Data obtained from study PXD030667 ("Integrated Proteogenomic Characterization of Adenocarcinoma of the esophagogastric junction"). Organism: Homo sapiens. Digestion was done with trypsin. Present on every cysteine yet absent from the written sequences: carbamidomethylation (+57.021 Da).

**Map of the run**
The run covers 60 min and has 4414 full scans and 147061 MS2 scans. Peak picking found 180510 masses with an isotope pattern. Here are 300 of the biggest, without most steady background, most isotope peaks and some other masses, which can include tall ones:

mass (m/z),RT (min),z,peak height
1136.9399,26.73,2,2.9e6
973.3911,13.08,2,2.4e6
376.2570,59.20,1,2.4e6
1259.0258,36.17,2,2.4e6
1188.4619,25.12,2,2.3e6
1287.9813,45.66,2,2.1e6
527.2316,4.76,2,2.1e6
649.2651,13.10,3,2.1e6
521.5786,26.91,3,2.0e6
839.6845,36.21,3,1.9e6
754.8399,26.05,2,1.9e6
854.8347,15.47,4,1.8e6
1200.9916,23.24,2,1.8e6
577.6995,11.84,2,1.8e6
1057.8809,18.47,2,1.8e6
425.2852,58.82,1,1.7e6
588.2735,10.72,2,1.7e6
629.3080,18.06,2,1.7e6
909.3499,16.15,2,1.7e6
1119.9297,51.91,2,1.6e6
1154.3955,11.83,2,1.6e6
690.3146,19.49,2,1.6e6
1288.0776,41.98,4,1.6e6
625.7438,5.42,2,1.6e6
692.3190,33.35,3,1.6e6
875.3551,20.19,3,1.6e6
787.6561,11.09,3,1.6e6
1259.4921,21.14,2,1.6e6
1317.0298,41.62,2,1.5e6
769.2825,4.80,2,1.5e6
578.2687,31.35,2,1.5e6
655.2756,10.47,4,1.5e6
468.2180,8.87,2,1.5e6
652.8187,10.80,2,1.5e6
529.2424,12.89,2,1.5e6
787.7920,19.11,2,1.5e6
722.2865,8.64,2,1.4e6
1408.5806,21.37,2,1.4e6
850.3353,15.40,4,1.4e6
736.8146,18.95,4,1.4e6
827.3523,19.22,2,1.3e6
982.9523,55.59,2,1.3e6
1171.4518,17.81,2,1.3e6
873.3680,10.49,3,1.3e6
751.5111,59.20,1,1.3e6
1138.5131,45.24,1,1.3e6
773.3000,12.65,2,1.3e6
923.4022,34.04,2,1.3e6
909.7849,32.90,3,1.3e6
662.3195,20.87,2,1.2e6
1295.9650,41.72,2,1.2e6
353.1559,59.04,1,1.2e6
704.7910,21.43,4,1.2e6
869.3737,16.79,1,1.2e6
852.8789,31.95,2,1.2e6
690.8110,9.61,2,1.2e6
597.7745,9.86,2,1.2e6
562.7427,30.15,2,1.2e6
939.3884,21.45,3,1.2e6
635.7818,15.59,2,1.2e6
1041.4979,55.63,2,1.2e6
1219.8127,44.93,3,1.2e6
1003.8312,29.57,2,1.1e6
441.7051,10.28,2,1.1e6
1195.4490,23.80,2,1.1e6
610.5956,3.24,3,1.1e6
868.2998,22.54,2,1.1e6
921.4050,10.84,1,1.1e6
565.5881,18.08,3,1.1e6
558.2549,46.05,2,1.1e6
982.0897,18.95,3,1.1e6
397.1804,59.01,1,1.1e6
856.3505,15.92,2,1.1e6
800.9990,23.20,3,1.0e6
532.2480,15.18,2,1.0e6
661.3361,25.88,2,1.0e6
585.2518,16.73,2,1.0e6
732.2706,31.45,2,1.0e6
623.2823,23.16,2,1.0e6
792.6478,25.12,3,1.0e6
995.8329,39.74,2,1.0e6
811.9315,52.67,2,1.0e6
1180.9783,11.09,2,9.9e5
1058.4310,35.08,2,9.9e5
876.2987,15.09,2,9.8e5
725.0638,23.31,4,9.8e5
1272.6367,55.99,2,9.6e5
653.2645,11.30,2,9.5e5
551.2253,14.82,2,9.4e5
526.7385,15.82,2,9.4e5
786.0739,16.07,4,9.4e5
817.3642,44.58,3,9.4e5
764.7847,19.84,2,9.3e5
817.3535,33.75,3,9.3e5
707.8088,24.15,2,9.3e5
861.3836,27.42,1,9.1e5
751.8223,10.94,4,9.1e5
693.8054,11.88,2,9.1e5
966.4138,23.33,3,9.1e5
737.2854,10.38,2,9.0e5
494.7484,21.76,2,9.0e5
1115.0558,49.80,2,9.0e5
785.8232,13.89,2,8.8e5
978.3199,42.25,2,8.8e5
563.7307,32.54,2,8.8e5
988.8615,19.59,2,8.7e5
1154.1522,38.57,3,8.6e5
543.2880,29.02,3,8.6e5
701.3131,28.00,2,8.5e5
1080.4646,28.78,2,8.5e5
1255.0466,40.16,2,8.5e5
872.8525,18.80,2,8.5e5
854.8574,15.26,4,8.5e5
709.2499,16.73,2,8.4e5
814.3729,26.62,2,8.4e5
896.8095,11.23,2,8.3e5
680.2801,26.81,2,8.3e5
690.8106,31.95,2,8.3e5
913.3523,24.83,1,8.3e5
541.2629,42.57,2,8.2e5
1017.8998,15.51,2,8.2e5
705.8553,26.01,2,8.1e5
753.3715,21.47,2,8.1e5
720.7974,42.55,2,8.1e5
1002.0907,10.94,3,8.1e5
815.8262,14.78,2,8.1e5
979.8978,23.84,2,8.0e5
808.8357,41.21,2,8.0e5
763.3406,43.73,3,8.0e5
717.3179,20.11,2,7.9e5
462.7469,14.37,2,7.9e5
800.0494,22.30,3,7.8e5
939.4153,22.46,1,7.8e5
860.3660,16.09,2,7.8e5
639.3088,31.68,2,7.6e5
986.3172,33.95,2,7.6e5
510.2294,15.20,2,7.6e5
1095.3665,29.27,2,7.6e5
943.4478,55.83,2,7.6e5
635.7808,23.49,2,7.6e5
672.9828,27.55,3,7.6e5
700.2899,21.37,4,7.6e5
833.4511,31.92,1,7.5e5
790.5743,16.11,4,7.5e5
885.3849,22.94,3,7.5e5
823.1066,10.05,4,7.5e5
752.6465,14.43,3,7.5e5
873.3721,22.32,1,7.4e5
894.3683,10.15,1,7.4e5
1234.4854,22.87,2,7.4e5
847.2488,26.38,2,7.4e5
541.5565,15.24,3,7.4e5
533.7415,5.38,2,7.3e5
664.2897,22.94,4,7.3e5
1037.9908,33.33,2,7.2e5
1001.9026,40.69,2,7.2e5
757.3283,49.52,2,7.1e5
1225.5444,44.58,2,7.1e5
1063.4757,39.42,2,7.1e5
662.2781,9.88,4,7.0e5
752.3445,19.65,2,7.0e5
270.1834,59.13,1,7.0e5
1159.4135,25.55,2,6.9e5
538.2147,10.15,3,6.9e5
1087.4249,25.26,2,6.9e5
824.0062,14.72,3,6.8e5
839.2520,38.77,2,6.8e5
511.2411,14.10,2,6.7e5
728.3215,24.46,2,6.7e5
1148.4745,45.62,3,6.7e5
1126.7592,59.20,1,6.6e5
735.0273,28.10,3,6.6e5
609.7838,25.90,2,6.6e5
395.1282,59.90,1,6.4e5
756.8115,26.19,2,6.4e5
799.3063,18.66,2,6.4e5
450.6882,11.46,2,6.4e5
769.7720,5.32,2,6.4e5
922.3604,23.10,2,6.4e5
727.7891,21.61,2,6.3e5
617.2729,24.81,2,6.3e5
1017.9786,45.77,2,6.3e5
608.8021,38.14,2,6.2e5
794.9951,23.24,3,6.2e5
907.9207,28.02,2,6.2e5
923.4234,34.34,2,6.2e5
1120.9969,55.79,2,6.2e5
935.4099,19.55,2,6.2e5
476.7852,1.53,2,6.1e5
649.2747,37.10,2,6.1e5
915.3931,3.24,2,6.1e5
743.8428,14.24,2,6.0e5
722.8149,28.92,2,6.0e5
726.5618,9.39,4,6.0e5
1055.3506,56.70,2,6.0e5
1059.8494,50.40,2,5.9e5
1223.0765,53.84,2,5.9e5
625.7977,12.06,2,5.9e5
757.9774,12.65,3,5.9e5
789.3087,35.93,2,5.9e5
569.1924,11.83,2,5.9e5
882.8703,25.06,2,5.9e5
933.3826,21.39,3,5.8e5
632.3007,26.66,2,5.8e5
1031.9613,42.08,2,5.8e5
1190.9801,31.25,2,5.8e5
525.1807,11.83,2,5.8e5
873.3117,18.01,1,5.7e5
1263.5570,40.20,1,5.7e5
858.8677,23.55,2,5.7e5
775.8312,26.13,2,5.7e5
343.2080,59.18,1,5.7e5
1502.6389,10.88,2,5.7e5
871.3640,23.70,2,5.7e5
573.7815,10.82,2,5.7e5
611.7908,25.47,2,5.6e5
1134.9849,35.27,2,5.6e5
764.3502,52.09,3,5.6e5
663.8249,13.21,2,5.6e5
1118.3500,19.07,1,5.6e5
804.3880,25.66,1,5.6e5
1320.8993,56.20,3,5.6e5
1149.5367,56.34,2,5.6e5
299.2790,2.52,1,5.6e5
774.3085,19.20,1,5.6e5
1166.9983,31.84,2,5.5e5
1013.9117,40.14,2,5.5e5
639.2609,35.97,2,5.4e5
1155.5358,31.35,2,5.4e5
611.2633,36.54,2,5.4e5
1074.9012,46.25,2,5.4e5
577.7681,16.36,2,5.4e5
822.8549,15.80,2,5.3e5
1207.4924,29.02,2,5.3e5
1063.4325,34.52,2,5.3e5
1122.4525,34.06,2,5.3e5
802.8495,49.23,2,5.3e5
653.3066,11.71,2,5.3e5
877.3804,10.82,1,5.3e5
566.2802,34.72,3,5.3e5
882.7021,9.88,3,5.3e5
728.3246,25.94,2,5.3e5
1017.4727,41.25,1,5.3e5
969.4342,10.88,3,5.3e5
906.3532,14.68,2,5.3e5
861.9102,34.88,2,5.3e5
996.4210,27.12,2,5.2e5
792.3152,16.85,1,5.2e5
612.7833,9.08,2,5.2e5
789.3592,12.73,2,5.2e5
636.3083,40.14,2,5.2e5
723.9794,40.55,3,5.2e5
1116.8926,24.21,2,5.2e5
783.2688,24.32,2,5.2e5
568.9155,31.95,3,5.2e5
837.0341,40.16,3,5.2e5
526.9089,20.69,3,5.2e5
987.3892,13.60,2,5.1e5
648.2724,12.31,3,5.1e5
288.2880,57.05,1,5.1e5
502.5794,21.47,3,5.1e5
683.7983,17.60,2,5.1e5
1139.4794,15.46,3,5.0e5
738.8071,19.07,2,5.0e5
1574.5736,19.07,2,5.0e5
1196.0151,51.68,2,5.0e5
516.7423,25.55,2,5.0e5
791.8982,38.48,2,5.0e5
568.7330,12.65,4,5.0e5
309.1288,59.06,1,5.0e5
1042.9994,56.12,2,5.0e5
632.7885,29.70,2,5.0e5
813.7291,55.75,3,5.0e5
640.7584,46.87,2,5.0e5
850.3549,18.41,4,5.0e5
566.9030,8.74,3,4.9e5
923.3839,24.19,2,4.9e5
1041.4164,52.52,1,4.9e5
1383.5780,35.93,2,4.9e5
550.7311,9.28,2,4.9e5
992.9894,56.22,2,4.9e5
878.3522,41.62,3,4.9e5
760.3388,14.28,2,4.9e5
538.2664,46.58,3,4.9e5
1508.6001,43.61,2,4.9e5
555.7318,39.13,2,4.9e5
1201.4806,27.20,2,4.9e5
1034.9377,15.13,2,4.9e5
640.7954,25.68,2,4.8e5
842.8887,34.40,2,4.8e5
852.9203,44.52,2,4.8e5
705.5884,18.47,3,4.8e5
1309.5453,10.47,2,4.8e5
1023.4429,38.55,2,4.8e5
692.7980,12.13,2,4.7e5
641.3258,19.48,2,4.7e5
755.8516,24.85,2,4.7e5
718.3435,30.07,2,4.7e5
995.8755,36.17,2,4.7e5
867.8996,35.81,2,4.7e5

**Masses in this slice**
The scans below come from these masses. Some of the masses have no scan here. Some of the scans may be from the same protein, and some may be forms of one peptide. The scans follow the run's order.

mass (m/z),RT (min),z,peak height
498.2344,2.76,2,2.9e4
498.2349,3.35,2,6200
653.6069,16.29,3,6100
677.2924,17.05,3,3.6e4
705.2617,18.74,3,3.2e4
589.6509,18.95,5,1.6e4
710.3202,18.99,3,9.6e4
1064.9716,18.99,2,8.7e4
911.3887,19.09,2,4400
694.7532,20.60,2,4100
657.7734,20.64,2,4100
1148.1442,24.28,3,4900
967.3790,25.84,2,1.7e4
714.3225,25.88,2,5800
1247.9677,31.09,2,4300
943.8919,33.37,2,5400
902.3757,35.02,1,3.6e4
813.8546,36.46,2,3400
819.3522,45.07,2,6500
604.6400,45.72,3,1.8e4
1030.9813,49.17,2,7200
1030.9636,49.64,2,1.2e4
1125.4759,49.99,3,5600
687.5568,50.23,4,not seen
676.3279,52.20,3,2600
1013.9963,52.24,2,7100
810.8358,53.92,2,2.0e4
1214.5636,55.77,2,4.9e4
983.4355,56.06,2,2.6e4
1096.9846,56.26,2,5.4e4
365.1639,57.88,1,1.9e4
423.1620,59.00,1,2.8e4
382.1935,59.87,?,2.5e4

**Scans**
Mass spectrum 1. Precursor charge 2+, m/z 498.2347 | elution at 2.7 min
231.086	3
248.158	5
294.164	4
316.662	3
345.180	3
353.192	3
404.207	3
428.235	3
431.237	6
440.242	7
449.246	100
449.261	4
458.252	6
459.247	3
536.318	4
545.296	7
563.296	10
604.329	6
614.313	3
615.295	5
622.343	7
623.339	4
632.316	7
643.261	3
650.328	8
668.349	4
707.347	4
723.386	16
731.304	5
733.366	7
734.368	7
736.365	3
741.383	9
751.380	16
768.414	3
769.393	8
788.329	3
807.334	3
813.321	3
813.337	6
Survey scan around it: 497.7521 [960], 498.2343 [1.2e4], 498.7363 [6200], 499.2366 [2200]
Peptide call: RHS[Phospho]LSSTK
Conf.: uncertain
Close rivals: RHSLS[Phospho]STK, outside chance; RHSLSS[Phospho]TK, outside chance; RHSLSST[Phospho]K, outside chance
Too few site-determining ions to place the modification firmly.
Protein: Huntingtin (HTT, P42858)
Matched peaks, taking the likeliest candidate:
248.16: y2
294.16: b2
404.21: y4-H2O
449.25: p-H3PO4²⁺
563.30: b5-H3PO4
604.33: y6-H3PO4
643.26: b5-H2O
650.33: b6-H3PO4
741.38: y7-H3PO4
751.38: b7-H3PO4

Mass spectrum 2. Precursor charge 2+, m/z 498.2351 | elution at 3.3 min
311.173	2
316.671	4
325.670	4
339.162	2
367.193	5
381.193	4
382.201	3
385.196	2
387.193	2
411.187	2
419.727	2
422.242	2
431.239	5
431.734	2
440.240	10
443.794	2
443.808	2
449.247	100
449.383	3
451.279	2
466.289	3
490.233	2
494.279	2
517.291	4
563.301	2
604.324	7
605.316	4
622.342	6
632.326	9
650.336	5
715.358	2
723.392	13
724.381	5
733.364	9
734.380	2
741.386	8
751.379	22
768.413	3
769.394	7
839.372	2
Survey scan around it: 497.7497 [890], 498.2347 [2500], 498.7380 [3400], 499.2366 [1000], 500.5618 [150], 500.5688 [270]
Peptide call: RHSLS[Phospho]STK
Conf.: uncertain
Close rivals: RHSLSS[Phospho]TK, uncertain
Too few site-determining ions to place the modification firmly.
Protein: Huntingtin (HTT, P42858)
Matched peaks, taking the likeliest candidate:
325.67: b6-H3PO4²⁺
381.19: b3
411.19: y7-H2O²⁺
449.25: p-H3PO4²⁺
466.29: a4
494.28: b4
517.29: y5-H3PO4
563.30: b5-H3PO4
604.32: y6-H3PO4
650.34: b6-H3PO4
741.39: y7-H3PO4
751.38: b7-H3PO4
839.37: y7

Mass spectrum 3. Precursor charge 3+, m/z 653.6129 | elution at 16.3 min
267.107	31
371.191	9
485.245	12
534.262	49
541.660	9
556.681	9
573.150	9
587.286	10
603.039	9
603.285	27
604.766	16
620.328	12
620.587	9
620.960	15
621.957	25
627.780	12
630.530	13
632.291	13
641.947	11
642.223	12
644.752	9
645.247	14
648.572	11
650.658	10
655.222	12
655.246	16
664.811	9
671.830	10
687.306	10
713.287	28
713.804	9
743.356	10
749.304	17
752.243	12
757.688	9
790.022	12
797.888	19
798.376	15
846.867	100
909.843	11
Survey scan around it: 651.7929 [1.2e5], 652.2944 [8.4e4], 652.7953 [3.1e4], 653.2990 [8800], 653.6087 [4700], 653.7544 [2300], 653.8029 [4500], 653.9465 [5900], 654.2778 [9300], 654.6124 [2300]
Peptide call: HEPVAPPEDKES[Phospho]ESEAK
Conf.: outside chance
Close rivals: HEPVAPPEDKESES[Phospho]EAK, outside chance
Too few site-determining ions to place the modification firmly.
Protein: Phosphatidate cytidylyltransferase 2 (CDS2, O95674), if the peptide is right
Matched peaks, taking the likeliest candidate:
267.11: b2
534.26: b5
620.96: p-H3PO4³⁺
632.29: y6-H3PO4
713.29: y12²⁺
797.89: y15-H3PO4²⁺
846.87: y15²⁺

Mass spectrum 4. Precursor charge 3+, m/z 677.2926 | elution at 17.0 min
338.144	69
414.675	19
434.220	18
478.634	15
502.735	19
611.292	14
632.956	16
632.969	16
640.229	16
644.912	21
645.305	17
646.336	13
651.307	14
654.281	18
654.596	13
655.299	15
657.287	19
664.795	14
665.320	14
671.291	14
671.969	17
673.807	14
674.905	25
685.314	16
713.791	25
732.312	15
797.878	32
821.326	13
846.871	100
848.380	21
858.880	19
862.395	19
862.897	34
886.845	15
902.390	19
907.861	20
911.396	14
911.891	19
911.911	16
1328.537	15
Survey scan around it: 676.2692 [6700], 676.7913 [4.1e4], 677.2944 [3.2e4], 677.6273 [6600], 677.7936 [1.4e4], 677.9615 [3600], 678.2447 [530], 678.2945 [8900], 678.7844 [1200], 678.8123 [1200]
Peptide call: AHEPVAPPEDKES[Phospho]ESEAK
Conf.: favoured
Close rivals: AHEPVAPPEDKESES[Phospho]EAK, outside chance
Too few site-determining ions to place the modification firmly.
Protein: Phosphatidate cytidylyltransferase 2 (CDS2, O95674)
Matched peaks, taking the likeliest candidate:
338.14: b3
434.22: y4
502.74: y9-H3PO4²⁺
671.29: p-H2O³⁺
685.31: b13-H3PO4²⁺
797.88: y15-H3PO4²⁺
846.87: y15²⁺
862.40: y16-H3PO4²⁺
862.90: y16-H3PO4²⁺ isotope
902.39: y16-H2O²⁺
911.40: y16²⁺
911.89: y16²⁺ isotope
1328.54: y11

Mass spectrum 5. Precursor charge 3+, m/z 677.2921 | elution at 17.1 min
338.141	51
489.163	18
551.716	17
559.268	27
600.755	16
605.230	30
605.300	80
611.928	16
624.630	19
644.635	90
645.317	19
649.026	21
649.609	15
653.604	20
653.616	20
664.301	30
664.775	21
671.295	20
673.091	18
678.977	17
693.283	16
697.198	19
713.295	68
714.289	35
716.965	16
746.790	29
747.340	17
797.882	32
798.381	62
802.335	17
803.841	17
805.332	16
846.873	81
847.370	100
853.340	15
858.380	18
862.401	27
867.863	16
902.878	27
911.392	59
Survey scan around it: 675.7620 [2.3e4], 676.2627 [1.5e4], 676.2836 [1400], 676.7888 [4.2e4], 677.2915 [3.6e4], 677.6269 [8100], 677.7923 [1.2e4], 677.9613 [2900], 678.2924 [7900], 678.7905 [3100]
Peptide call: AHEPVAPPEDKES[Phospho]ESEAK
Conf.: uncertain
Close rivals: AHEPVAPPEDKESES[Phospho]EAK, outside chance
Too few site-determining ions to place the modification firmly.
Protein: Phosphatidate cytidylyltransferase 2 (CDS2, O95674)
Matched peaks, taking the likeliest candidate:
338.14: b3
551.72: y9²⁺
605.30: b6
644.64: p-H3PO4³⁺
653.62: y17³⁺
664.30: y12-H3PO4²⁺
664.78: y11²⁺
671.30: p-H2O³⁺
713.30: y12²⁺
797.88: y15-H3PO4²⁺
798.38: y15-H3PO4²⁺ isotope
846.87: y15²⁺
847.37: y15²⁺ isotope
862.40: y16-H3PO4²⁺
902.88: y16-NH3²⁺
911.39: y16²⁺

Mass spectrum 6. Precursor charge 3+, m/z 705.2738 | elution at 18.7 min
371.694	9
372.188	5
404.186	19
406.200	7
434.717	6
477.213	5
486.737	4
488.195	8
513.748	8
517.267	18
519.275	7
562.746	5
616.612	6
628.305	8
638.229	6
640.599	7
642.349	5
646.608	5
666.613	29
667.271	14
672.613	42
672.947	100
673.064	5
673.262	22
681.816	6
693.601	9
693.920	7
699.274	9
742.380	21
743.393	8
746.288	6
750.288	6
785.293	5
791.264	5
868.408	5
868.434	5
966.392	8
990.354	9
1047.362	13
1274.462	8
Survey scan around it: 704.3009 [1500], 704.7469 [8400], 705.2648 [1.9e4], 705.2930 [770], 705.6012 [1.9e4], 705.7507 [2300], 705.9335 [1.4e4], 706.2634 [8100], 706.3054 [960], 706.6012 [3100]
Peptide call: ET[Phospho]RAS[Phospho]ERAEM[Oxidation]MELNDR
Conf.: outside chance
Close rivals: ET[Phospho]RAS[Phospho]ERAEMM[Oxidation]ELNDR, outside chance
Too few site-determining ions to place the modification firmly.
Protein: Isoform 2 of Glial fibrillary acidic protein (GFAP, P14136-3) (or a close relative), if the peptide is right
Matched peaks, taking the likeliest candidate:
404.19: y3
517.27: y4
562.75: y9²⁺
628.31: y5-H2O
672.61: p-H3PO4³⁺
672.95: p-H3PO4³⁺ isotope
699.27: p-H2O³⁺
750.29: b12-H3PO4²⁺
990.35: b7

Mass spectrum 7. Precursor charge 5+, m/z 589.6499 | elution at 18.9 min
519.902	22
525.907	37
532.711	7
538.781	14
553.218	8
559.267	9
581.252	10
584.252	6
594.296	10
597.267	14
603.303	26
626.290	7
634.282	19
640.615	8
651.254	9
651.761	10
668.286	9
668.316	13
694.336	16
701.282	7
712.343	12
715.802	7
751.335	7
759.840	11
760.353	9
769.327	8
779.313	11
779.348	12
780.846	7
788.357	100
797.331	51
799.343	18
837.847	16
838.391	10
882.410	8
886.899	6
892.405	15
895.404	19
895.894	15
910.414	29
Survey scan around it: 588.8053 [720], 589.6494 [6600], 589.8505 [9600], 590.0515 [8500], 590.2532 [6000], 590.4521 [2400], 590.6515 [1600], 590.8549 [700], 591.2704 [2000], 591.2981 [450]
Peptide call: no peptide assigned

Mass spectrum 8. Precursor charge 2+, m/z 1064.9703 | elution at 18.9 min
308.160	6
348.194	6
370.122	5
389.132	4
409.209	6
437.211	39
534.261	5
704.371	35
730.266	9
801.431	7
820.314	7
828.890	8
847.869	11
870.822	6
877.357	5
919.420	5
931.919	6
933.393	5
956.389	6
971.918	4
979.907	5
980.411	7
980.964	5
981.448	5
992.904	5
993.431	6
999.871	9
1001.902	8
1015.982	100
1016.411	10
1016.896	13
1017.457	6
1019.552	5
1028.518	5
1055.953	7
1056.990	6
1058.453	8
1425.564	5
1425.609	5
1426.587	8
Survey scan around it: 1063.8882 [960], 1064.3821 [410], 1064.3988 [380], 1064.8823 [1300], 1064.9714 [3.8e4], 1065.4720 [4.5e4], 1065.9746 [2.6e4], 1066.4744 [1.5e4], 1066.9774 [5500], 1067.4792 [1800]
Peptide call: VAHEPVAPPEDKES[Phospho]ESEAK
Conf.: uncertain
Close rivals: VAHEPVAPPEDKESES[Phospho]EAK, uncertain
Too few site-determining ions to place the modification firmly.
Protein: Phosphatidate cytidylyltransferase 2 (CDS2, O95674)
Matched peaks, taking the likeliest candidate:
437.21: b4
534.26: b5
704.37: b7
730.27: y6
801.43: b8
956.39: b17²⁺
979.91: y17²⁺
980.41: y17²⁺ isotope
1015.98: p-H3PO4²⁺
1055.95: p-H2O²⁺
1425.56: y12

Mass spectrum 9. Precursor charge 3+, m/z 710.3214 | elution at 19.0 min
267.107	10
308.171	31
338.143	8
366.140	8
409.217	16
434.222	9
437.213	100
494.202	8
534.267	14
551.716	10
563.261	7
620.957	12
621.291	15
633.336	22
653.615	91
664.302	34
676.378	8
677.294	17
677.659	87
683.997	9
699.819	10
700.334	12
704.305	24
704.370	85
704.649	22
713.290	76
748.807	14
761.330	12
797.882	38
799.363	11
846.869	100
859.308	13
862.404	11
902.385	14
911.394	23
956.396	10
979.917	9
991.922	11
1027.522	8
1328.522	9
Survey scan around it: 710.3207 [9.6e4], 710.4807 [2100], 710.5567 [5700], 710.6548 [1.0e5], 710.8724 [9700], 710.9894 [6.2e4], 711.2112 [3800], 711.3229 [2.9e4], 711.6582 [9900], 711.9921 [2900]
Peptide call: VAHEPVAPPEDKES[Phospho]ESEAK
Conf.: probable
Protein: Phosphatidate cytidylyltransferase 2 (CDS2, O95674)
Matched peaks:
267.11: internal HE
308.17: b3
338.14: internal AHE
409.22: a4
434.22: y4
437.21: b4
494.20: y8²⁺
534.27: b5
551.72: y9²⁺
563.26: y5
633.34: b6
653.62: y17³⁺
664.30: y12-H3PO4²⁺
676.38: a7
677.29: y18³⁺
677.66: p-H3PO4³⁺
699.82: y13-H3PO4²⁺
704.31: p-H2O³⁺
704.37: b7
704.65: p-NH3³⁺
713.29: y12²⁺
748.81: y13²⁺
761.33: y7-H3PO4
797.88: y15-H3PO4²⁺
846.87: y15²⁺
859.31: y7
862.40: y16-H3PO4²⁺
902.39: y16-H2O²⁺
911.39: y16²⁺
956.40: b17²⁺
979.92: y17²⁺
991.92: b18²⁺
1027.52: b10
1328.52: y11

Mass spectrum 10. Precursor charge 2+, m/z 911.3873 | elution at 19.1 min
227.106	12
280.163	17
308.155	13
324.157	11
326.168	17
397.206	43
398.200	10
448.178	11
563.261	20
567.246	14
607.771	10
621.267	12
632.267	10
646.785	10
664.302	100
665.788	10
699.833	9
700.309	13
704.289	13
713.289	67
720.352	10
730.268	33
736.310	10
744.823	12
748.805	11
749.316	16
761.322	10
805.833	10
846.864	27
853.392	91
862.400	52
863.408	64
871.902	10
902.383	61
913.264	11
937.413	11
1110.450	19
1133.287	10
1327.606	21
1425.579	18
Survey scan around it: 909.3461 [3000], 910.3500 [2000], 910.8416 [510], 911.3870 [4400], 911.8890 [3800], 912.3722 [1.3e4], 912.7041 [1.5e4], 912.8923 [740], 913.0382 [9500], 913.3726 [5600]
Against scan 9, this peptide measures about 307.18 Da lighter. The peaks in common include scan 9's y5, y12²⁺, y13²⁺ and y15²⁺. Moved by the same mass: scan 9's b10 to 720.35 (b7 here).
Peptide call: EPVAPPEDKES[Phospho]ESEAK
Conf.: favoured
Close rivals: EPVAPPEDKESES[Phospho]EAK, outside chance
Too few site-determining ions to place the modification firmly.
Protein: Phosphatidate cytidylyltransferase 2 (CDS2, O95674)
Matched peaks, taking the likeliest candidate:
227.11: b2
308.16: b3-H2O
326.17: b3
397.21: b4
563.26: y5
567.25: y10-H3PO4²⁺
621.27: b11-H2O²⁺
664.30: y12-H3PO4²⁺
699.83: y13-H3PO4²⁺
704.29: y12-H2O²⁺
713.29: y12²⁺
720.35: b7
730.27: y6
748.81: y13²⁺
761.32: y7-H3PO4
846.86: y15²⁺
862.40: p-H3PO4²⁺
902.38: p-H2O²⁺
1327.61: y12-H3PO4
1425.58: y12

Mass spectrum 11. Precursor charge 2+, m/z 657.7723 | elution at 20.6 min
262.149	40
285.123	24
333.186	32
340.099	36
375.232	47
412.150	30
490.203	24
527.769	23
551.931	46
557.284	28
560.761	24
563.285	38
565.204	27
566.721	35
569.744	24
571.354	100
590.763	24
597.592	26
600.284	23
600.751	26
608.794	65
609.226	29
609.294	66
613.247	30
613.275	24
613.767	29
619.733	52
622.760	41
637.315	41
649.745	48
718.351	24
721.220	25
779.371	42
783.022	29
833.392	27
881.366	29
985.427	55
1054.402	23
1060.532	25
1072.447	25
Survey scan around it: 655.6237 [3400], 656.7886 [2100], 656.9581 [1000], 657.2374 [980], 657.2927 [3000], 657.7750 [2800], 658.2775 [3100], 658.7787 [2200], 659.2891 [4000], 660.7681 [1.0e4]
Peptide call: AGGGSSCS[Phospho]PVLSR
Conf.: favoured
Close rivals: AGGGSS[Phospho]CSPVLSR, outside chance
Too few site-determining ions to place the modification firmly.
Protein: Huntingtin (HTT, P42858), if the peptide is right
Matched peaks, taking the likeliest candidate:
262.15: y2
375.23: y3
571.35: y5
608.79: p-H3PO4²⁺
609.29: p-H3PO4²⁺ isotope
613.25: y12-H2O²⁺
881.37: y7-NH3
985.43: y8
1072.45: y9

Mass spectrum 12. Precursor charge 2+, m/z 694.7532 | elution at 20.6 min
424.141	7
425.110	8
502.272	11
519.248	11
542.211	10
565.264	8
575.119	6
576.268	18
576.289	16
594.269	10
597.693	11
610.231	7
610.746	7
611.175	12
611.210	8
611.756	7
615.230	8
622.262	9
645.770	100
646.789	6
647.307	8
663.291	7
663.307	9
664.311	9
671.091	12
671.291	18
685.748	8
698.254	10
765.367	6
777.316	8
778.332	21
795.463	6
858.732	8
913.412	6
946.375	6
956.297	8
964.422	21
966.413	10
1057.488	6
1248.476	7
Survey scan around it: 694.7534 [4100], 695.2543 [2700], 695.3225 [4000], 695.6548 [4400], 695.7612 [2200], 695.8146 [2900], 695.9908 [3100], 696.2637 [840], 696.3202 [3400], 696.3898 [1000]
Peptide call: AS[Phospho]GEWDSGTENR
Conf.: probable
Protein: SH3 domain-containing protein 19 (SH3D19, Q5HYK7)
Matched peaks:
425.11: b4
519.25: y4
576.27: y5
611.18: b5
645.77: p-H3PO4²⁺
663.31: y6
685.75: p-H2O²⁺
778.33: y7
964.42: y8

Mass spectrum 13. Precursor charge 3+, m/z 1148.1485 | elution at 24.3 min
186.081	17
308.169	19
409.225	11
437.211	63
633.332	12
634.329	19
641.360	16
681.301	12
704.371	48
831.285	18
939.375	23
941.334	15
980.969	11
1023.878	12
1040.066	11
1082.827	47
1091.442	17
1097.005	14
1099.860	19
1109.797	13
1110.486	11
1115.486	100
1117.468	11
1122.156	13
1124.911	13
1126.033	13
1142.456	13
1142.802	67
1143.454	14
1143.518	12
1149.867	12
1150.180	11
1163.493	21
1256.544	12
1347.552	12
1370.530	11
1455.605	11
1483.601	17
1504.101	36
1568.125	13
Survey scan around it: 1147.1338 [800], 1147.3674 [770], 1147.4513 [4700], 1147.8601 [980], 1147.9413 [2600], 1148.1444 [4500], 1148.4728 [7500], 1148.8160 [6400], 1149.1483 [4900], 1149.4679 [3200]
Peptide call: VAHEPVAPPEDKESESEAKVDGET[Phospho]ASDS[Phospho]ESR
Conf.: outside chance
Close rivals: VAHEPVAPPEDKESESEAKVDGET[Phospho]ASDSES[Phospho]R, outside chance; VAHEPVAPPEDKES[Phospho]ESEAKVDGETASDS[Phospho]ESR, outside chance; VAHEPVAPPEDKESES[Phospho]EAKVDGETASDS[Phospho]ESR, outside chance
Too few site-determining ions to place the modification firmly.
Protein: Phosphatidate cytidylyltransferase 2 (CDS2, O95674), if the peptide is right
Matched peaks, taking the likeliest candidate:
308.17: b3
437.21: b4
633.33: b6
704.37: b7
831.29: y7
1091.44: y29³⁺
1115.49: p-H3PO4³⁺
1142.46: p-NH3³⁺
1568.13: y28²⁺

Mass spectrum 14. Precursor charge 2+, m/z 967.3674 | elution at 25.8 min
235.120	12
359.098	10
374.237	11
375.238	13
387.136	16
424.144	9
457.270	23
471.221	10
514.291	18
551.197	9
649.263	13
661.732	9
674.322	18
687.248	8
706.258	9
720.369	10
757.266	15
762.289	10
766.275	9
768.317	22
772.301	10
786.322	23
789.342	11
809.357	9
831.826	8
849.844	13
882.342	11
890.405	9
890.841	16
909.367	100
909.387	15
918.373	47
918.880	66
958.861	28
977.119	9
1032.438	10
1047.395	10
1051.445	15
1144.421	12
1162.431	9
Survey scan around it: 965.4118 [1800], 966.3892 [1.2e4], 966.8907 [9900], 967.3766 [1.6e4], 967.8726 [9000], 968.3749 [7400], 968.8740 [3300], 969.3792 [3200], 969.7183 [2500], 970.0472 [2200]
Peptide call: HPECYVCTDCGT[Phospho]NLK
Conf.: secure
Protein: PDZ and LIM domain protein 1 (PDLIM1, O00151)
Matched peaks:
235.12: b2
374.24: y3
457.27: y4-H3PO4
514.29: y5-H3PO4
649.26: internal PECYV
661.73: b10²⁺
674.32: y6-H3PO4
687.25: b5
768.32: b6-H2O
772.30: y6
786.32: b6
789.34: y7-H3PO4
849.84: y14-H3PO4²⁺
890.41: y8-H3PO4
918.37: p-H3PO4²⁺
918.88: p-H3PO4²⁺ isotope
958.86: p-NH3²⁺
1047.40: b8
1144.42: b9-H2O
1162.43: b9

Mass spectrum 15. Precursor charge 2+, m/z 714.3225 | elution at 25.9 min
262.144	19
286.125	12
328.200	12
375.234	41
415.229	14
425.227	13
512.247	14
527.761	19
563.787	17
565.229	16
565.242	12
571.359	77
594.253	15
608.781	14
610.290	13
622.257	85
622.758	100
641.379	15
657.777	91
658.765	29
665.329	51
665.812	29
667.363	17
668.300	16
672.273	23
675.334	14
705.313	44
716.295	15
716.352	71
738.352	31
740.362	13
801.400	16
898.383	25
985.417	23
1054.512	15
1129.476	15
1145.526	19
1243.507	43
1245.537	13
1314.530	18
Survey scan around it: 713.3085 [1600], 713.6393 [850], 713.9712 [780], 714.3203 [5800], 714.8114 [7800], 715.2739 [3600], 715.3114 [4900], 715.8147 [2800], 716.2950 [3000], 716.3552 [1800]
Peptide call: IAGGGSSCS[Phospho]PVLSR
Conf.: secure
Protein: Huntingtin (HTT, P42858)
Matched peaks:
375.23: y3
512.25: b7-H2O
565.24: y10²⁺
571.36: y5
608.78: y13-H3PO4²⁺
622.26: y12²⁺
622.76: y12²⁺ isotope
657.78: y13²⁺
665.33: p-H3PO4²⁺
672.27: b8-H2O
705.31: p-H2O²⁺
738.35: y6
898.38: y7
985.42: y8
1129.48: y10
1145.53: y12-H3PO4
1243.51: y12
1314.53: y13

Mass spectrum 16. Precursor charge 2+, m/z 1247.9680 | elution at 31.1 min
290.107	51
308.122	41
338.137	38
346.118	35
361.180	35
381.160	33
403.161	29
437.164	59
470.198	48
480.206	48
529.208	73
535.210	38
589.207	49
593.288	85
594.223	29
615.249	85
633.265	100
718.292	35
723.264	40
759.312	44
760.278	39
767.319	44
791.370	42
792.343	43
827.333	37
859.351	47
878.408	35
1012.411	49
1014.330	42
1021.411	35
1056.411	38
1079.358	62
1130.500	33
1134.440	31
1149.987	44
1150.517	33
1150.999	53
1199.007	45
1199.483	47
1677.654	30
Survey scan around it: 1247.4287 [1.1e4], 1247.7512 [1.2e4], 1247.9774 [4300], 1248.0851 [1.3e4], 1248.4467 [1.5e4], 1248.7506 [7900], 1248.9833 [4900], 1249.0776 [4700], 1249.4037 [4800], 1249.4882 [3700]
Peptide call: unassigned

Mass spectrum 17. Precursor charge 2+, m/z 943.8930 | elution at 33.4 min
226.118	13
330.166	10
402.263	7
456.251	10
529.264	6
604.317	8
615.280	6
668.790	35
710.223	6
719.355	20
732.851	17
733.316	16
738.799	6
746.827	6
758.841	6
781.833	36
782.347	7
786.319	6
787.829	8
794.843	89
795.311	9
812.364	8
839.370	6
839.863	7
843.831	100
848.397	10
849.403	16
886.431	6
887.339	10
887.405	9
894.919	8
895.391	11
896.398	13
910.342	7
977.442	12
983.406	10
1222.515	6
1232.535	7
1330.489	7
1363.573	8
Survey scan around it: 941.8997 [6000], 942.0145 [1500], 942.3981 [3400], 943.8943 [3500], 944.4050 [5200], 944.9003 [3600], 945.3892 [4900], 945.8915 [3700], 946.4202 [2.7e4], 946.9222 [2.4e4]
Peptide call: LSPQMS[Phospho]GEEEDSDLAAK
Conf.: secure
Protein: Huntingtin (HTT, P42858)
Matched peaks:
226.12: internal PQ
402.26: y4
710.22: internal PQMS[Phospho]GE
719.36: y7
794.84: y15-H3PO4²⁺
795.31: y14²⁺
812.36: b8-H3PO4
843.83: y15²⁺
848.40: y8
887.34: y16²⁺
894.92: p-H3PO4²⁺
910.34: b8
977.44: y9
1232.54: y12-H3PO4
1330.49: y12
1363.57: y13-H3PO4

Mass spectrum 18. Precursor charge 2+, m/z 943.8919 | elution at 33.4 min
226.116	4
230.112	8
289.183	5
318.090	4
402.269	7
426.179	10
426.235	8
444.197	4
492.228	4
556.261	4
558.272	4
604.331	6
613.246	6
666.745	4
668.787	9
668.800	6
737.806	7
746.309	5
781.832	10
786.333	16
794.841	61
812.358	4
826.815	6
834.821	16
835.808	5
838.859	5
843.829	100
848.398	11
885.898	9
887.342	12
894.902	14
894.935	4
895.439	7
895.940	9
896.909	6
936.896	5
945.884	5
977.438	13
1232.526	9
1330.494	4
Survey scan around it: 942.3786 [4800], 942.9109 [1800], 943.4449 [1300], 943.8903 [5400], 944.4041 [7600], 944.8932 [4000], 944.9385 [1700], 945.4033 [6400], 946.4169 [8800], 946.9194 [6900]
Same precursor as scan 17 and at about the same time. Shared peaks include that scan's y4, y8, y9, y12, y15²⁺ and y16²⁺.
Peptide call: LSPQMS[Phospho]GEEEDSDLAAK
Conf.: secure
Protein: Huntingtin (HTT, P42858)
Matched peaks:
226.12: internal PQ
289.18: y3
318.09: internal DSD
402.27: y4
426.24: b4
604.33: y6
746.31: y14-H3PO4²⁺
794.84: y15-H3PO4²⁺
812.36: b8-H3PO4
834.82: y15-H2O²⁺
843.83: y15²⁺
848.40: y8
887.34: y16²⁺
894.90: p-H3PO4²⁺
977.44: y9
1232.53: y12-H3PO4
1330.49: y12

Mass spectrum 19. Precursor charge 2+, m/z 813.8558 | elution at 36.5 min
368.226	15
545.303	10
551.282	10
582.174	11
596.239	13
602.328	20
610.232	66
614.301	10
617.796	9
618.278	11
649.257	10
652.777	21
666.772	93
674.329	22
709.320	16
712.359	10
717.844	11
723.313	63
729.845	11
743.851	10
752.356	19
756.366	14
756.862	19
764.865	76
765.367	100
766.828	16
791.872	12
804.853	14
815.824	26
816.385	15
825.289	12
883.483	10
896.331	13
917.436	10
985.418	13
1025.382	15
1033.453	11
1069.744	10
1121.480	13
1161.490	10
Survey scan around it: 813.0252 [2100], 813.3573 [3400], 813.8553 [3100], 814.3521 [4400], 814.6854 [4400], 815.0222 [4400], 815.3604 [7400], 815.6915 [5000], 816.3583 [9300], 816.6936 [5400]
Peptide call: AKS[Phospho]VEDDAEGHLIY
Conf.: secure
Protein: Dual specificity protein kinase CLK2 (CLK2, P49760)
Matched peaks:
368.23: b4-H3PO4
545.30: y4
602.33: y5
610.23: b11²⁺
617.80: b12-H3PO4²⁺
666.77: b12²⁺
674.33: b13-H3PO4²⁺
723.31: b13²⁺
764.87: p-H3PO4²⁺
765.37: p-H3PO4²⁺ isotope
804.85: p-H2O²⁺
825.29: b7
896.33: b8
917.44: y8
1025.38: b9
1121.48: b11-H3PO4
1161.49: y10

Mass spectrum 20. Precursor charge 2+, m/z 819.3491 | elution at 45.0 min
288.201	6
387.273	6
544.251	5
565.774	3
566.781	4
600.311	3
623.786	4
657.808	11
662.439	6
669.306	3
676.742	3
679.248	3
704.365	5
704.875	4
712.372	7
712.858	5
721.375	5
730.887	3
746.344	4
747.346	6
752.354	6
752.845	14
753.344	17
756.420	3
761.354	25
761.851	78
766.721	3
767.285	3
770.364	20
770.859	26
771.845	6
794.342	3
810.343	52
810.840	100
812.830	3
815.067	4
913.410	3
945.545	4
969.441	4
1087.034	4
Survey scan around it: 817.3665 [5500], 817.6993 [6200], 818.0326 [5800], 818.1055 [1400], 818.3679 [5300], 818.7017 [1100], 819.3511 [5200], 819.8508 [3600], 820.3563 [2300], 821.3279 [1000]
Peptide call: QPS[Phospho]DSS[Phospho]VDKFVLR
Conf.: uncertain
Close rivals: QPS[Phospho]DS[Phospho]SVDKFVLR, outside chance
Too few site-determining ions to place the modification firmly.
Protein: Huntingtin (HTT, P42858)
Matched peaks, taking the likeliest candidate:
288.20: y2
387.27: y3
565.77: y9²⁺
657.81: y11-H3PO4²⁺
662.44: y5
770.36: p-H3PO4²⁺
770.86: p-H3PO4²⁺ isotope
810.34: p-H2O²⁺
810.84: p-NH3²⁺
945.55: y8-H3PO4

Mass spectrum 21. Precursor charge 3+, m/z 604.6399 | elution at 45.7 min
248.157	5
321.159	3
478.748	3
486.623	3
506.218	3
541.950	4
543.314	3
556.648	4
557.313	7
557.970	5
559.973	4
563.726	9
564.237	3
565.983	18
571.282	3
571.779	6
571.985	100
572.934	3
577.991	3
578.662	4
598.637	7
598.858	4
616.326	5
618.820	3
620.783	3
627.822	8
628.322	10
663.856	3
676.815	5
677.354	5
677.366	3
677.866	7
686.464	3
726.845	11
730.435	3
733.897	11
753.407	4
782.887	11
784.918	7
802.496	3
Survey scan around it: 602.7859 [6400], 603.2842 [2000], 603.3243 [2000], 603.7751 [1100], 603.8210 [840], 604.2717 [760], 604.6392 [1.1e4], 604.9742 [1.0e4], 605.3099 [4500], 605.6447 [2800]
Peptide call: STS[Phospho]RDRLDDIIVLTK
Conf.: uncertain
Close rivals: S[Phospho]TSRDRLDDIIVLTK, outside chance; ST[Phospho]SRDRLDDIIVLTK, outside chance
Too few site-determining ions to place the modification firmly.
Protein: LysM and putative peptidoglycan-binding domain-containing protein 3 (LYSMD3, Q7Z3D4)
Matched peaks, taking the likeliest candidate:
248.16: y2
506.22: b8²⁺
541.95: y13³⁺
563.73: b9²⁺
571.28: b10-H3PO4²⁺
571.99: p-H3PO4³⁺
598.64: p-H2O³⁺
627.82: b11-H3PO4²⁺
628.32: b11-H3PO4²⁺ isotope
676.82: b11²⁺
677.35: b12-H3PO4²⁺
733.90: b13-H3PO4²⁺
782.89: b13²⁺

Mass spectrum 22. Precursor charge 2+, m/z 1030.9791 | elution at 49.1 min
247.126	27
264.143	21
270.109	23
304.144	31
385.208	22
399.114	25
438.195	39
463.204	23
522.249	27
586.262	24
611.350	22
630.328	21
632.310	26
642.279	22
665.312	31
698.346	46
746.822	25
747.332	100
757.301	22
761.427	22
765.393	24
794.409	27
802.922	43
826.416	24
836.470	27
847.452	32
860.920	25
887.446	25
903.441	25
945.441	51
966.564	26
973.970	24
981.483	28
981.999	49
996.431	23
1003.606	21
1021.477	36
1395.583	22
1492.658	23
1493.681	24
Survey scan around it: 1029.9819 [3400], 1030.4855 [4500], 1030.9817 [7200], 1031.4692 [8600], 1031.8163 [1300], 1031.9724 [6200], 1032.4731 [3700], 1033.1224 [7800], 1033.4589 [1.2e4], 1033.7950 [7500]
Peptide call: AESAPLPVSADDT[Phospho]PEVLNR
Conf.: uncertain
Close rivals: AESAPLPVS[Phospho]ADDTPEVLNR, outside chance
Too few site-determining ions to place the modification firmly.
Protein: Phosphatidate cytidylyltransferase 2 (CDS2, O95674), if the peptide is right
Matched peaks, taking the likeliest candidate:
270.11: b3-H2O
438.20: b5-H2O
802.92: y15-H3PO4²⁺
982.00: p-H3PO4²⁺
1492.66: y13

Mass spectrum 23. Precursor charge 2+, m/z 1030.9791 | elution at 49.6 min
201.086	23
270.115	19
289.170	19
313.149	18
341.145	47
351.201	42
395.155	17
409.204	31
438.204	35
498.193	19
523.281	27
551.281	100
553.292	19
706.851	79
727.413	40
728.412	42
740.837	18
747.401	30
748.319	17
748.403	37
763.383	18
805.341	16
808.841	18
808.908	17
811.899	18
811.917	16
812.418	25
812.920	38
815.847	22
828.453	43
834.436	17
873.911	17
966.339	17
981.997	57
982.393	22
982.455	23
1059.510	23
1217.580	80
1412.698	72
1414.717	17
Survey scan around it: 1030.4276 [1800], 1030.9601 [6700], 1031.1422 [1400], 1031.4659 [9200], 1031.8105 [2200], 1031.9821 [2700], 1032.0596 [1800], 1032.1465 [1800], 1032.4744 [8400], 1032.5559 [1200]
Peptide call: AES[Phospho]APLPVSADDTPEVLNR
Conf.: probable
Protein: Phosphatidate cytidylyltransferase 2 (CDS2, O95674)
Matched peaks:
201.09: b2
341.15: b4-H3PO4
551.28: b6-H3PO4
553.29: internal PEVLN
706.85: y13²⁺
727.41: y6
747.40: b8-H3PO4
811.92: y15²⁺
812.42: y15²⁺ isotope
812.92: y15²⁺ 2nd isotope
828.45: y7
834.44: b9-H3PO4
982.00: p-H3PO4²⁺
1412.70: y13

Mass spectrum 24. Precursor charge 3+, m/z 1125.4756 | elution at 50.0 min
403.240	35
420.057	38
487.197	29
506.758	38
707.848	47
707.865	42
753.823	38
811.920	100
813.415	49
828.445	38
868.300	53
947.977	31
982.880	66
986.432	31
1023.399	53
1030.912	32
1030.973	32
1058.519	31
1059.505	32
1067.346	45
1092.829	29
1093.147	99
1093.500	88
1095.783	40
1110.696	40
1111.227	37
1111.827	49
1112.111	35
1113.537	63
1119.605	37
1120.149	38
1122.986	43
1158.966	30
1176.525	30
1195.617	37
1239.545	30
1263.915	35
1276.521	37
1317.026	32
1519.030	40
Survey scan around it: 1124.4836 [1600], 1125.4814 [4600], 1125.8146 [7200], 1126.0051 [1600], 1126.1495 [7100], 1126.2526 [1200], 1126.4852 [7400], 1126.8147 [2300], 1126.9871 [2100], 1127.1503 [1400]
Peptide call: VDGETAS[Phospho]DSESRAES[Phospho]APLPVSADDTPEVLNR
Conf.: outside chance
Close rivals: VDGETAS[Phospho]DSES[Phospho]RAESAPLPVSADDTPEVLNR, outside chance; VDGETAS[Phospho]DS[Phospho]ESRAESAPLPVSADDTPEVLNR, outside chance; VDGETASDS[Phospho]ESRAES[Phospho]APLPVSADDTPEVLNR, outside chance
Too few site-determining ions to place the modification firmly.
Protein: Phosphatidate cytidylyltransferase 2 (CDS2, O95674), if the peptide is right
Matched peaks, taking the likeliest candidate:
811.92: y15²⁺
828.45: y7
868.30: b16-NH3²⁺
1030.97: y19²⁺
1058.52: y9
1092.83: p-H3PO4³⁺
1158.97: b22²⁺

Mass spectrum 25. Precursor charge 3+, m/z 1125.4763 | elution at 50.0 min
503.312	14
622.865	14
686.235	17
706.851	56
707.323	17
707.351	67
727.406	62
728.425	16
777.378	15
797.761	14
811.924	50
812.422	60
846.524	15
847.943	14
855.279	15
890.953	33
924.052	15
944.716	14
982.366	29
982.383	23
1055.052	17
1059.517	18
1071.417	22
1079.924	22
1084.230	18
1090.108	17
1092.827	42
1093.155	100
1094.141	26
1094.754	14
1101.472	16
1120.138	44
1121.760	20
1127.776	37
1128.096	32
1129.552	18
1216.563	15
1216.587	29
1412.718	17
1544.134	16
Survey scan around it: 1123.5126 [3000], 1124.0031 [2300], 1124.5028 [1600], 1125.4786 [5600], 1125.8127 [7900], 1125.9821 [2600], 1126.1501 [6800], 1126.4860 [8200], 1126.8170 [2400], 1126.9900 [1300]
Peptide call: VDGETAS[Phospho]DSES[Phospho]RAESAPLPVSADDTPEVLNR
Conf.: outside chance
Close rivals: VDGETAS[Phospho]DS[Phospho]ESRAESAPLPVSADDTPEVLNR, outside chance; VDGET[Phospho]ASDSES[Phospho]RAESAPLPVSADDTPEVLNR, outside chance; VDGET[Phospho]ASDS[Phospho]ESRAESAPLPVSADDTPEVLNR, outside chance
Too few site-determining ions to place the modification firmly.
Protein: Phosphatidate cytidylyltransferase 2 (CDS2, O95674), if the peptide is right
Matched peaks, taking the likeliest candidate:
706.85: y13²⁺
707.35: y13²⁺ isotope
727.41: y6
797.76: b14²⁺
811.92: y15²⁺
812.42: y15²⁺ isotope
855.28: b8
890.95: y17²⁺
1071.42: b20-NH3²⁺
1079.92: b20²⁺
1092.83: p-H3PO4³⁺
1093.16: p-H3PO4³⁺ isotope
1129.55: y10
1216.59: y11
1412.72: y13

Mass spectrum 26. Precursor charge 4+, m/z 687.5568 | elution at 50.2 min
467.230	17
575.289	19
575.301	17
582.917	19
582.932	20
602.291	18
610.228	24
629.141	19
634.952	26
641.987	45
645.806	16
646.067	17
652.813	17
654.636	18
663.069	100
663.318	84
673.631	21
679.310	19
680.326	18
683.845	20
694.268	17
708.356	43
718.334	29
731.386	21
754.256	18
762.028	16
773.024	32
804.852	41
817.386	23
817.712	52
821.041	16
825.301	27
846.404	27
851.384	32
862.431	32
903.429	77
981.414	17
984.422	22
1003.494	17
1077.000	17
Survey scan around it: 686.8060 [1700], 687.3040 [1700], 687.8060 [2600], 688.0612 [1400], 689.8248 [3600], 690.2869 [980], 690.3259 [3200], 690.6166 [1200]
Peptide call: AKS[Phospho]VEDDAEGHLIYHVGDWLQER
Conf.: probable
Protein: Dual specificity protein kinase CLK2 (CLK2, P49760)
Matched peaks:
610.23: b11²⁺
663.07: p-H3PO4⁴⁺
663.32: p-H3PO4⁴⁺ isotope
708.36: y11²⁺
718.33: y18³⁺
731.39: y5
804.85: b14²⁺
825.30: b7
846.40: y6
903.43: y7
984.42: b10-H3PO4
1077.00: y18²⁺

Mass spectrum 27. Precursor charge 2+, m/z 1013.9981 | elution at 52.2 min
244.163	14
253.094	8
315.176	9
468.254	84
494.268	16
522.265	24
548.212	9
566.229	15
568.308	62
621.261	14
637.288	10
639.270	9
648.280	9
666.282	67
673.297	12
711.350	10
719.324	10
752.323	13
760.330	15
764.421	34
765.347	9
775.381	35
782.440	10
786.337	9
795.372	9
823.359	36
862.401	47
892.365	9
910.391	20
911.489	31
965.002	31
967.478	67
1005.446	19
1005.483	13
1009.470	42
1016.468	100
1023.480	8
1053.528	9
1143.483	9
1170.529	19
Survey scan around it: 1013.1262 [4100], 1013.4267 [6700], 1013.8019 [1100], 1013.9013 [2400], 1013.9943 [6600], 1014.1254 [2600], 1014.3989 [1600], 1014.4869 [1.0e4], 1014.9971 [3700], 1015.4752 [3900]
Peptide call: ERVT[Phospho]PPEGYEVVTVFPK
Conf.: uncertain
Protein: PDZ and LIM domain protein 1 (PDLIM1, O00151), if the peptide is right
Matched peaks:
244.16: y2
468.25: b4-H3PO4
548.21: b4-H2O
566.23: b4
760.33: b6
965.00: p-H3PO4²⁺
1005.48: p-NH3²⁺

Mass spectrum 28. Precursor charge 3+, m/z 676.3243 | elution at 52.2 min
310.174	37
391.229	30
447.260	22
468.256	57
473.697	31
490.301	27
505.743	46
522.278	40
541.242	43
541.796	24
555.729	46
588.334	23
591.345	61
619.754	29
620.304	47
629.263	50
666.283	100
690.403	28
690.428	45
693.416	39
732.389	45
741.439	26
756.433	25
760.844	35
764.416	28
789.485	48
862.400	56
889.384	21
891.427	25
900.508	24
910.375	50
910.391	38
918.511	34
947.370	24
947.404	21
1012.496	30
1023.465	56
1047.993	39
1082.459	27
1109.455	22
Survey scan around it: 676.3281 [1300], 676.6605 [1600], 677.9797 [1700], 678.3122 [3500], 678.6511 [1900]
Peptide call: ERVT[Phospho]PPEGYEVVTVFPK
Conf.: secure
Protein: PDZ and LIM domain protein 1 (PDLIM1, O00151)
Matched peaks:
391.23: y3
447.26: internal VTVF
468.26: b4-H3PO4
473.70: b8²⁺
490.30: y4
591.35: y5
619.75: b10²⁺
620.30: b11-H3PO4²⁺
690.43: y6
760.84: b13-NH3²⁺
789.49: y7
862.40: y15-H2O²⁺
889.38: b7
900.51: y8-H2O
918.51: y8
1109.46: b9

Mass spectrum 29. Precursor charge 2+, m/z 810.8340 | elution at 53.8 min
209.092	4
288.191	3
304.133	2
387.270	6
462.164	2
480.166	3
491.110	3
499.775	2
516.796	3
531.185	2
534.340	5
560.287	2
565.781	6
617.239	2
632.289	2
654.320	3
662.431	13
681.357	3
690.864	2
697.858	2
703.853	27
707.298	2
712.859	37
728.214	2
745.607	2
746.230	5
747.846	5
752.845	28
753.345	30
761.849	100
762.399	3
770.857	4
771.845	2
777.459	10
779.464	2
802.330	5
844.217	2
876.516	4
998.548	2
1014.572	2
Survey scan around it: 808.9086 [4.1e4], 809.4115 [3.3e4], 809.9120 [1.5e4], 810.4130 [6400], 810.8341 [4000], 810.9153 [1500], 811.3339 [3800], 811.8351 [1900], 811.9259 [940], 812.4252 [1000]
Peptide call: [Gln->pyro-Glu]-QPS[Phospho]DSS[Phospho]VDKFVLR
Conf.: probable
Close rivals: [Gln->pyro-Glu]-QPS[Phospho]DS[Phospho]SVDKFVLR, outside chance
Too few site-determining ions to place the modification firmly.
Protein: Huntingtin (HTT, P42858)
Matched peaks, taking the likeliest candidate:
209.09: b2
387.27: y3
480.17: b5-H3PO4
491.11: b4
516.80: y9-H3PO4²⁺
534.34: y4
565.78: y9²⁺
662.43: y5
746.23: b7-H3PO4
761.85: p-H3PO4²⁺
777.46: y6
802.33: p-NH3²⁺
844.22: b7
876.52: y7

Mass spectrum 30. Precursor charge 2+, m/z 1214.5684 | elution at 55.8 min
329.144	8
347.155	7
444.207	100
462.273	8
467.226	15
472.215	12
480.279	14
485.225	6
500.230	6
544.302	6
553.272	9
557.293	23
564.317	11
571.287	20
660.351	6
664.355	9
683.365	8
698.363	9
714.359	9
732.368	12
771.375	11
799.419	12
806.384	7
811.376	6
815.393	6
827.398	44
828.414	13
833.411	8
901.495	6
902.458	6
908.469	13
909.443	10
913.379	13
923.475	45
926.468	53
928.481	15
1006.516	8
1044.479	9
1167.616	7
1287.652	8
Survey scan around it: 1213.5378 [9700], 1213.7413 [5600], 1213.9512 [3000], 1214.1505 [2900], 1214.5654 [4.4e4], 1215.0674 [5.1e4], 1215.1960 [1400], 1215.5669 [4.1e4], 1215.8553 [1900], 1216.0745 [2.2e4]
Peptide call: IT[Phospho]IPVQTFS[Phospho]NLQIRGGKS[Phospho]TK
Conf.: outside chance
Close rivals: IT[Phospho]IPVQT[Phospho]FSNLQIRGGKS[Phospho]TK, outside chance; IT[Phospho]IPVQTFSNLQIRGGKS[Phospho]T[Phospho]K, outside chance; IT[Phospho]IPVQTFS[Phospho]NLQIRGGKST[Phospho]K, outside chance
Too few site-determining ions to place the modification firmly.
Protein: Isoform 2 of Glial fibrillary acidic protein (GFAP, P14136-3), if the peptide is right
Matched peaks, taking the likeliest candidate:
714.36: b6-H2O
732.37: b6
815.39: b7-H2O
833.41: b7
908.47: y8-H2O
909.44: y8-NH3
926.47: y8
1167.62: y10

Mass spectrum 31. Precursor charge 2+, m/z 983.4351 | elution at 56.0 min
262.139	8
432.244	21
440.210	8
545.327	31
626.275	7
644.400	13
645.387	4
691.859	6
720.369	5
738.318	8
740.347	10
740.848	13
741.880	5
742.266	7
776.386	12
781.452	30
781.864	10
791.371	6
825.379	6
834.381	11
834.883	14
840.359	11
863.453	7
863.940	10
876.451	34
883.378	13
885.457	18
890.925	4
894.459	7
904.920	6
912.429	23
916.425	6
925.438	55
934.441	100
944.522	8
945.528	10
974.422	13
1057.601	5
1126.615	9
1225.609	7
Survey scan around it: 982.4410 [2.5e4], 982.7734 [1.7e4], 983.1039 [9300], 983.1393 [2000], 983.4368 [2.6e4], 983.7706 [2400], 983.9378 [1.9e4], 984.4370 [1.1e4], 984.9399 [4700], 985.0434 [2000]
Peptide call: SLSTS[Phospho]GES[Phospho]LYHVLGLDK
Conf.: probable
Close rivals: SLS[Phospho]TSGES[Phospho]LYHVLGLDK, outside chance
Too few site-determining ions to place the modification firmly.
Protein: DnaJ homolog subfamily C member 5 (DNAJC5, Q9H3Z4)
Matched peaks, taking the likeliest candidate:
262.14: y2
432.24: y4
545.33: y5
644.40: y6
740.35: y13-H3PO4²⁺
740.85: y13-H3PO4²⁺ isotope
742.27: b7
781.45: y7
834.38: y15-H3PO4²⁺
834.88: y15-H3PO4²⁺ isotope
883.38: y15²⁺
890.93: y16-H3PO4²⁺
934.44: p-H3PO4²⁺
944.52: y8
945.53: y8 isotope
974.42: p-H2O²⁺
1057.60: y9
1126.62: y10-H3PO4

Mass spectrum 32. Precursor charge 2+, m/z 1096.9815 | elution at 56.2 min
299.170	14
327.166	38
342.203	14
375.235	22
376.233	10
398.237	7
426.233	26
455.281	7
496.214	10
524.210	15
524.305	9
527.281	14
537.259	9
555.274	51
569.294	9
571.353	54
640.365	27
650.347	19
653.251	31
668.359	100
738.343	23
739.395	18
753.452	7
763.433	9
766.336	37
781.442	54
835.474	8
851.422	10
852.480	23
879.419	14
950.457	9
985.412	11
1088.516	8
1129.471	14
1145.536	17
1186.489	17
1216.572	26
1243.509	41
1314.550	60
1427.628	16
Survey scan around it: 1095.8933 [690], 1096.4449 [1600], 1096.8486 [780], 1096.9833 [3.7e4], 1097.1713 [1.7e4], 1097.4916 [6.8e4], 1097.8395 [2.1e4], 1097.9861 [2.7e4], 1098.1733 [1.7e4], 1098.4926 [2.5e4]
Relative to scan 15, this peptide measures about 765.32 Da heavier. Recurring here: scan 15's y3, y5, y8, y10, y12 and y13.
Peptide call: S[Phospho]GSIVELIAGGGSSCS[Phospho]PVLSR
Conf.: uncertain
Close rivals: SGS[Phospho]IVELIAGGGSSCS[Phospho]PVLSR, uncertain
Too few site-determining ions to place the modification firmly.
Protein: Huntingtin (HTT, P42858)
Matched peaks, taking the likeliest candidate:
299.17: internal IAGG
327.17: b4-H3PO4
342.20: internal IVE
375.24: y3
426.23: b5-H3PO4
455.28: internal IVEL
496.21: a5
524.21: b5
555.27: b6-H3PO4
571.35: y5
653.25: b6
668.36: b7-H3PO4
738.34: a7
766.34: b7
781.44: b8-H3PO4
851.42: a8
852.48: b9-H3PO4
879.42: b8
950.46: b9
985.41: y8
1088.52: y11-H3PO4
1129.47: y10
1145.54: y12-H3PO4
1186.49: y11
1216.57: y13-H3PO4
1243.51: y12
1314.55: y13
1427.63: y14

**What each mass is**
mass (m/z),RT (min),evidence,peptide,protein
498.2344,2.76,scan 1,RHS[Phospho]LSSTK (site uncertain),HTT
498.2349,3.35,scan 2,RHSLS[Phospho]STK (site uncertain),HTT
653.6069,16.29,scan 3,HEPVAPPEDKES[Phospho]ESEAK (only a guess),"CDS2, if the peptide is right"
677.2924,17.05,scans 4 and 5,AHEPVAPPEDKES[Phospho]ESEAK (site uncertain),CDS2
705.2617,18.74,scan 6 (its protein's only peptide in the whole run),ET[Phospho]RAS[Phospho]ERAEM[Oxidation]MELNDR (only a guess),"GFAP (or a close relative), if the peptide is right (rests on one peptide)"
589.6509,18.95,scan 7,no label,-
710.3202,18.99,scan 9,VAHEPVAPPEDKES[Phospho]ESEAK,CDS2
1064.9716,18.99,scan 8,VAHEPVAPPEDKES[Phospho]ESEAK (site uncertain),CDS2
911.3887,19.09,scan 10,EPVAPPEDKES[Phospho]ESEAK (site uncertain),CDS2
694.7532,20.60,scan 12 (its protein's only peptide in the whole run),AS[Phospho]GEWDSGTENR,SH3D19 (rests on one peptide)
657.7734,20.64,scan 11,AGGGSSCS[Phospho]PVLSR (uncertain),"HTT, if the peptide is right"
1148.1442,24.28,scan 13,VAHEPVAPPEDKESESEAKVDGET[Phospho]ASDS[Phospho]ESR (only a guess),"CDS2, if the peptide is right"
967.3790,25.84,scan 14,HPECYVCTDCGT[Phospho]NLK,PDLIM1
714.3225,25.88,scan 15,IAGGGSSCS[Phospho]PVLSR,HTT
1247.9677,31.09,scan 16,no label,-
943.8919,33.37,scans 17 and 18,LSPQMS[Phospho]GEEEDSDLAAK,HTT
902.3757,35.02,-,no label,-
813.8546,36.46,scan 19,AKS[Phospho]VEDDAEGHLIY,CLK2
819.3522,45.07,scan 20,QPS[Phospho]DSS[Phospho]VDKFVLR (site uncertain),HTT
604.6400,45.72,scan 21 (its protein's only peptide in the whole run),STS[Phospho]RDRLDDIIVLTK (site uncertain),LYSMD3 (rests on one peptide)
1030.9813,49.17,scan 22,AESAPLPVSADDT[Phospho]PEVLNR (only a guess),"CDS2, if the peptide is right"
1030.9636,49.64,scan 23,AES[Phospho]APLPVSADDTPEVLNR,CDS2
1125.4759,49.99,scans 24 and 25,VDGETAS[Phospho]DSES[Phospho]RAESAPLPVSADDTPEVLNR (only a guess),"CDS2, if the peptide is right"
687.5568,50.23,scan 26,AKS[Phospho]VEDDAEGHLIYHVGDWLQER,CLK2
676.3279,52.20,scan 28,ERVT[Phospho]PPEGYEVVTVFPK,PDLIM1
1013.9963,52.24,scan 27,ERVT[Phospho]PPEGYEVVTVFPK (uncertain),"PDLIM1, if the peptide is right"
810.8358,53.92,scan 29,[Gln->pyro-Glu]-QPS[Phospho]DSS[Phospho]VDKFVLR (site uncertain),HTT
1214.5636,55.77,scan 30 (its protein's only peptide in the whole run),IT[Phospho]IPVQTFS[Phospho]NLQIRGGKS[Phospho]TK (only a guess),"GFAP, if the peptide is right (rests on one peptide)"
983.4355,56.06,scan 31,SLSTS[Phospho]GES[Phospho]LYHVLGLDK (site uncertain),DNAJC5
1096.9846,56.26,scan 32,S[Phospho]GSIVELIAGGGSSCS[Phospho]PVLSR (site uncertain),HTT
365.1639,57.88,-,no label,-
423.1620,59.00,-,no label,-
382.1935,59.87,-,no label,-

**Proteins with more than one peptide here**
- Scans 1, 2, 15, 17, 18, 20, 29 and 32: 5 peptides of Huntingtin (HTT, P42858). These scans cover residues 417-437, 638-650, 1860-1867 and 1869-1885 of its 3142 residues. Scan 11 may belong here too.
- Scans 4, 5, 8, 9, 10 and 23: 4 peptides of Phosphatidate cytidylyltransferase 2 (CDS2, O95674). These scans cover residues 8-26 and 39-57 of its 445 residues. Scans 3, 13, 22, 24 and 25 may belong here too.
- Scans 14 and 28: 2 peptides of PDZ and LIM domain protein 1 (PDLIM1, O00151). These scans cover residues 280-294 and 313-329 of its 329 residues. Scan 27 may belong here too.
- Scans 19 and 26: 2 peptides of Dual specificity protein kinase CLK2 (CLK2, P49760). These scans cover residues 140-162 of its 499 residues.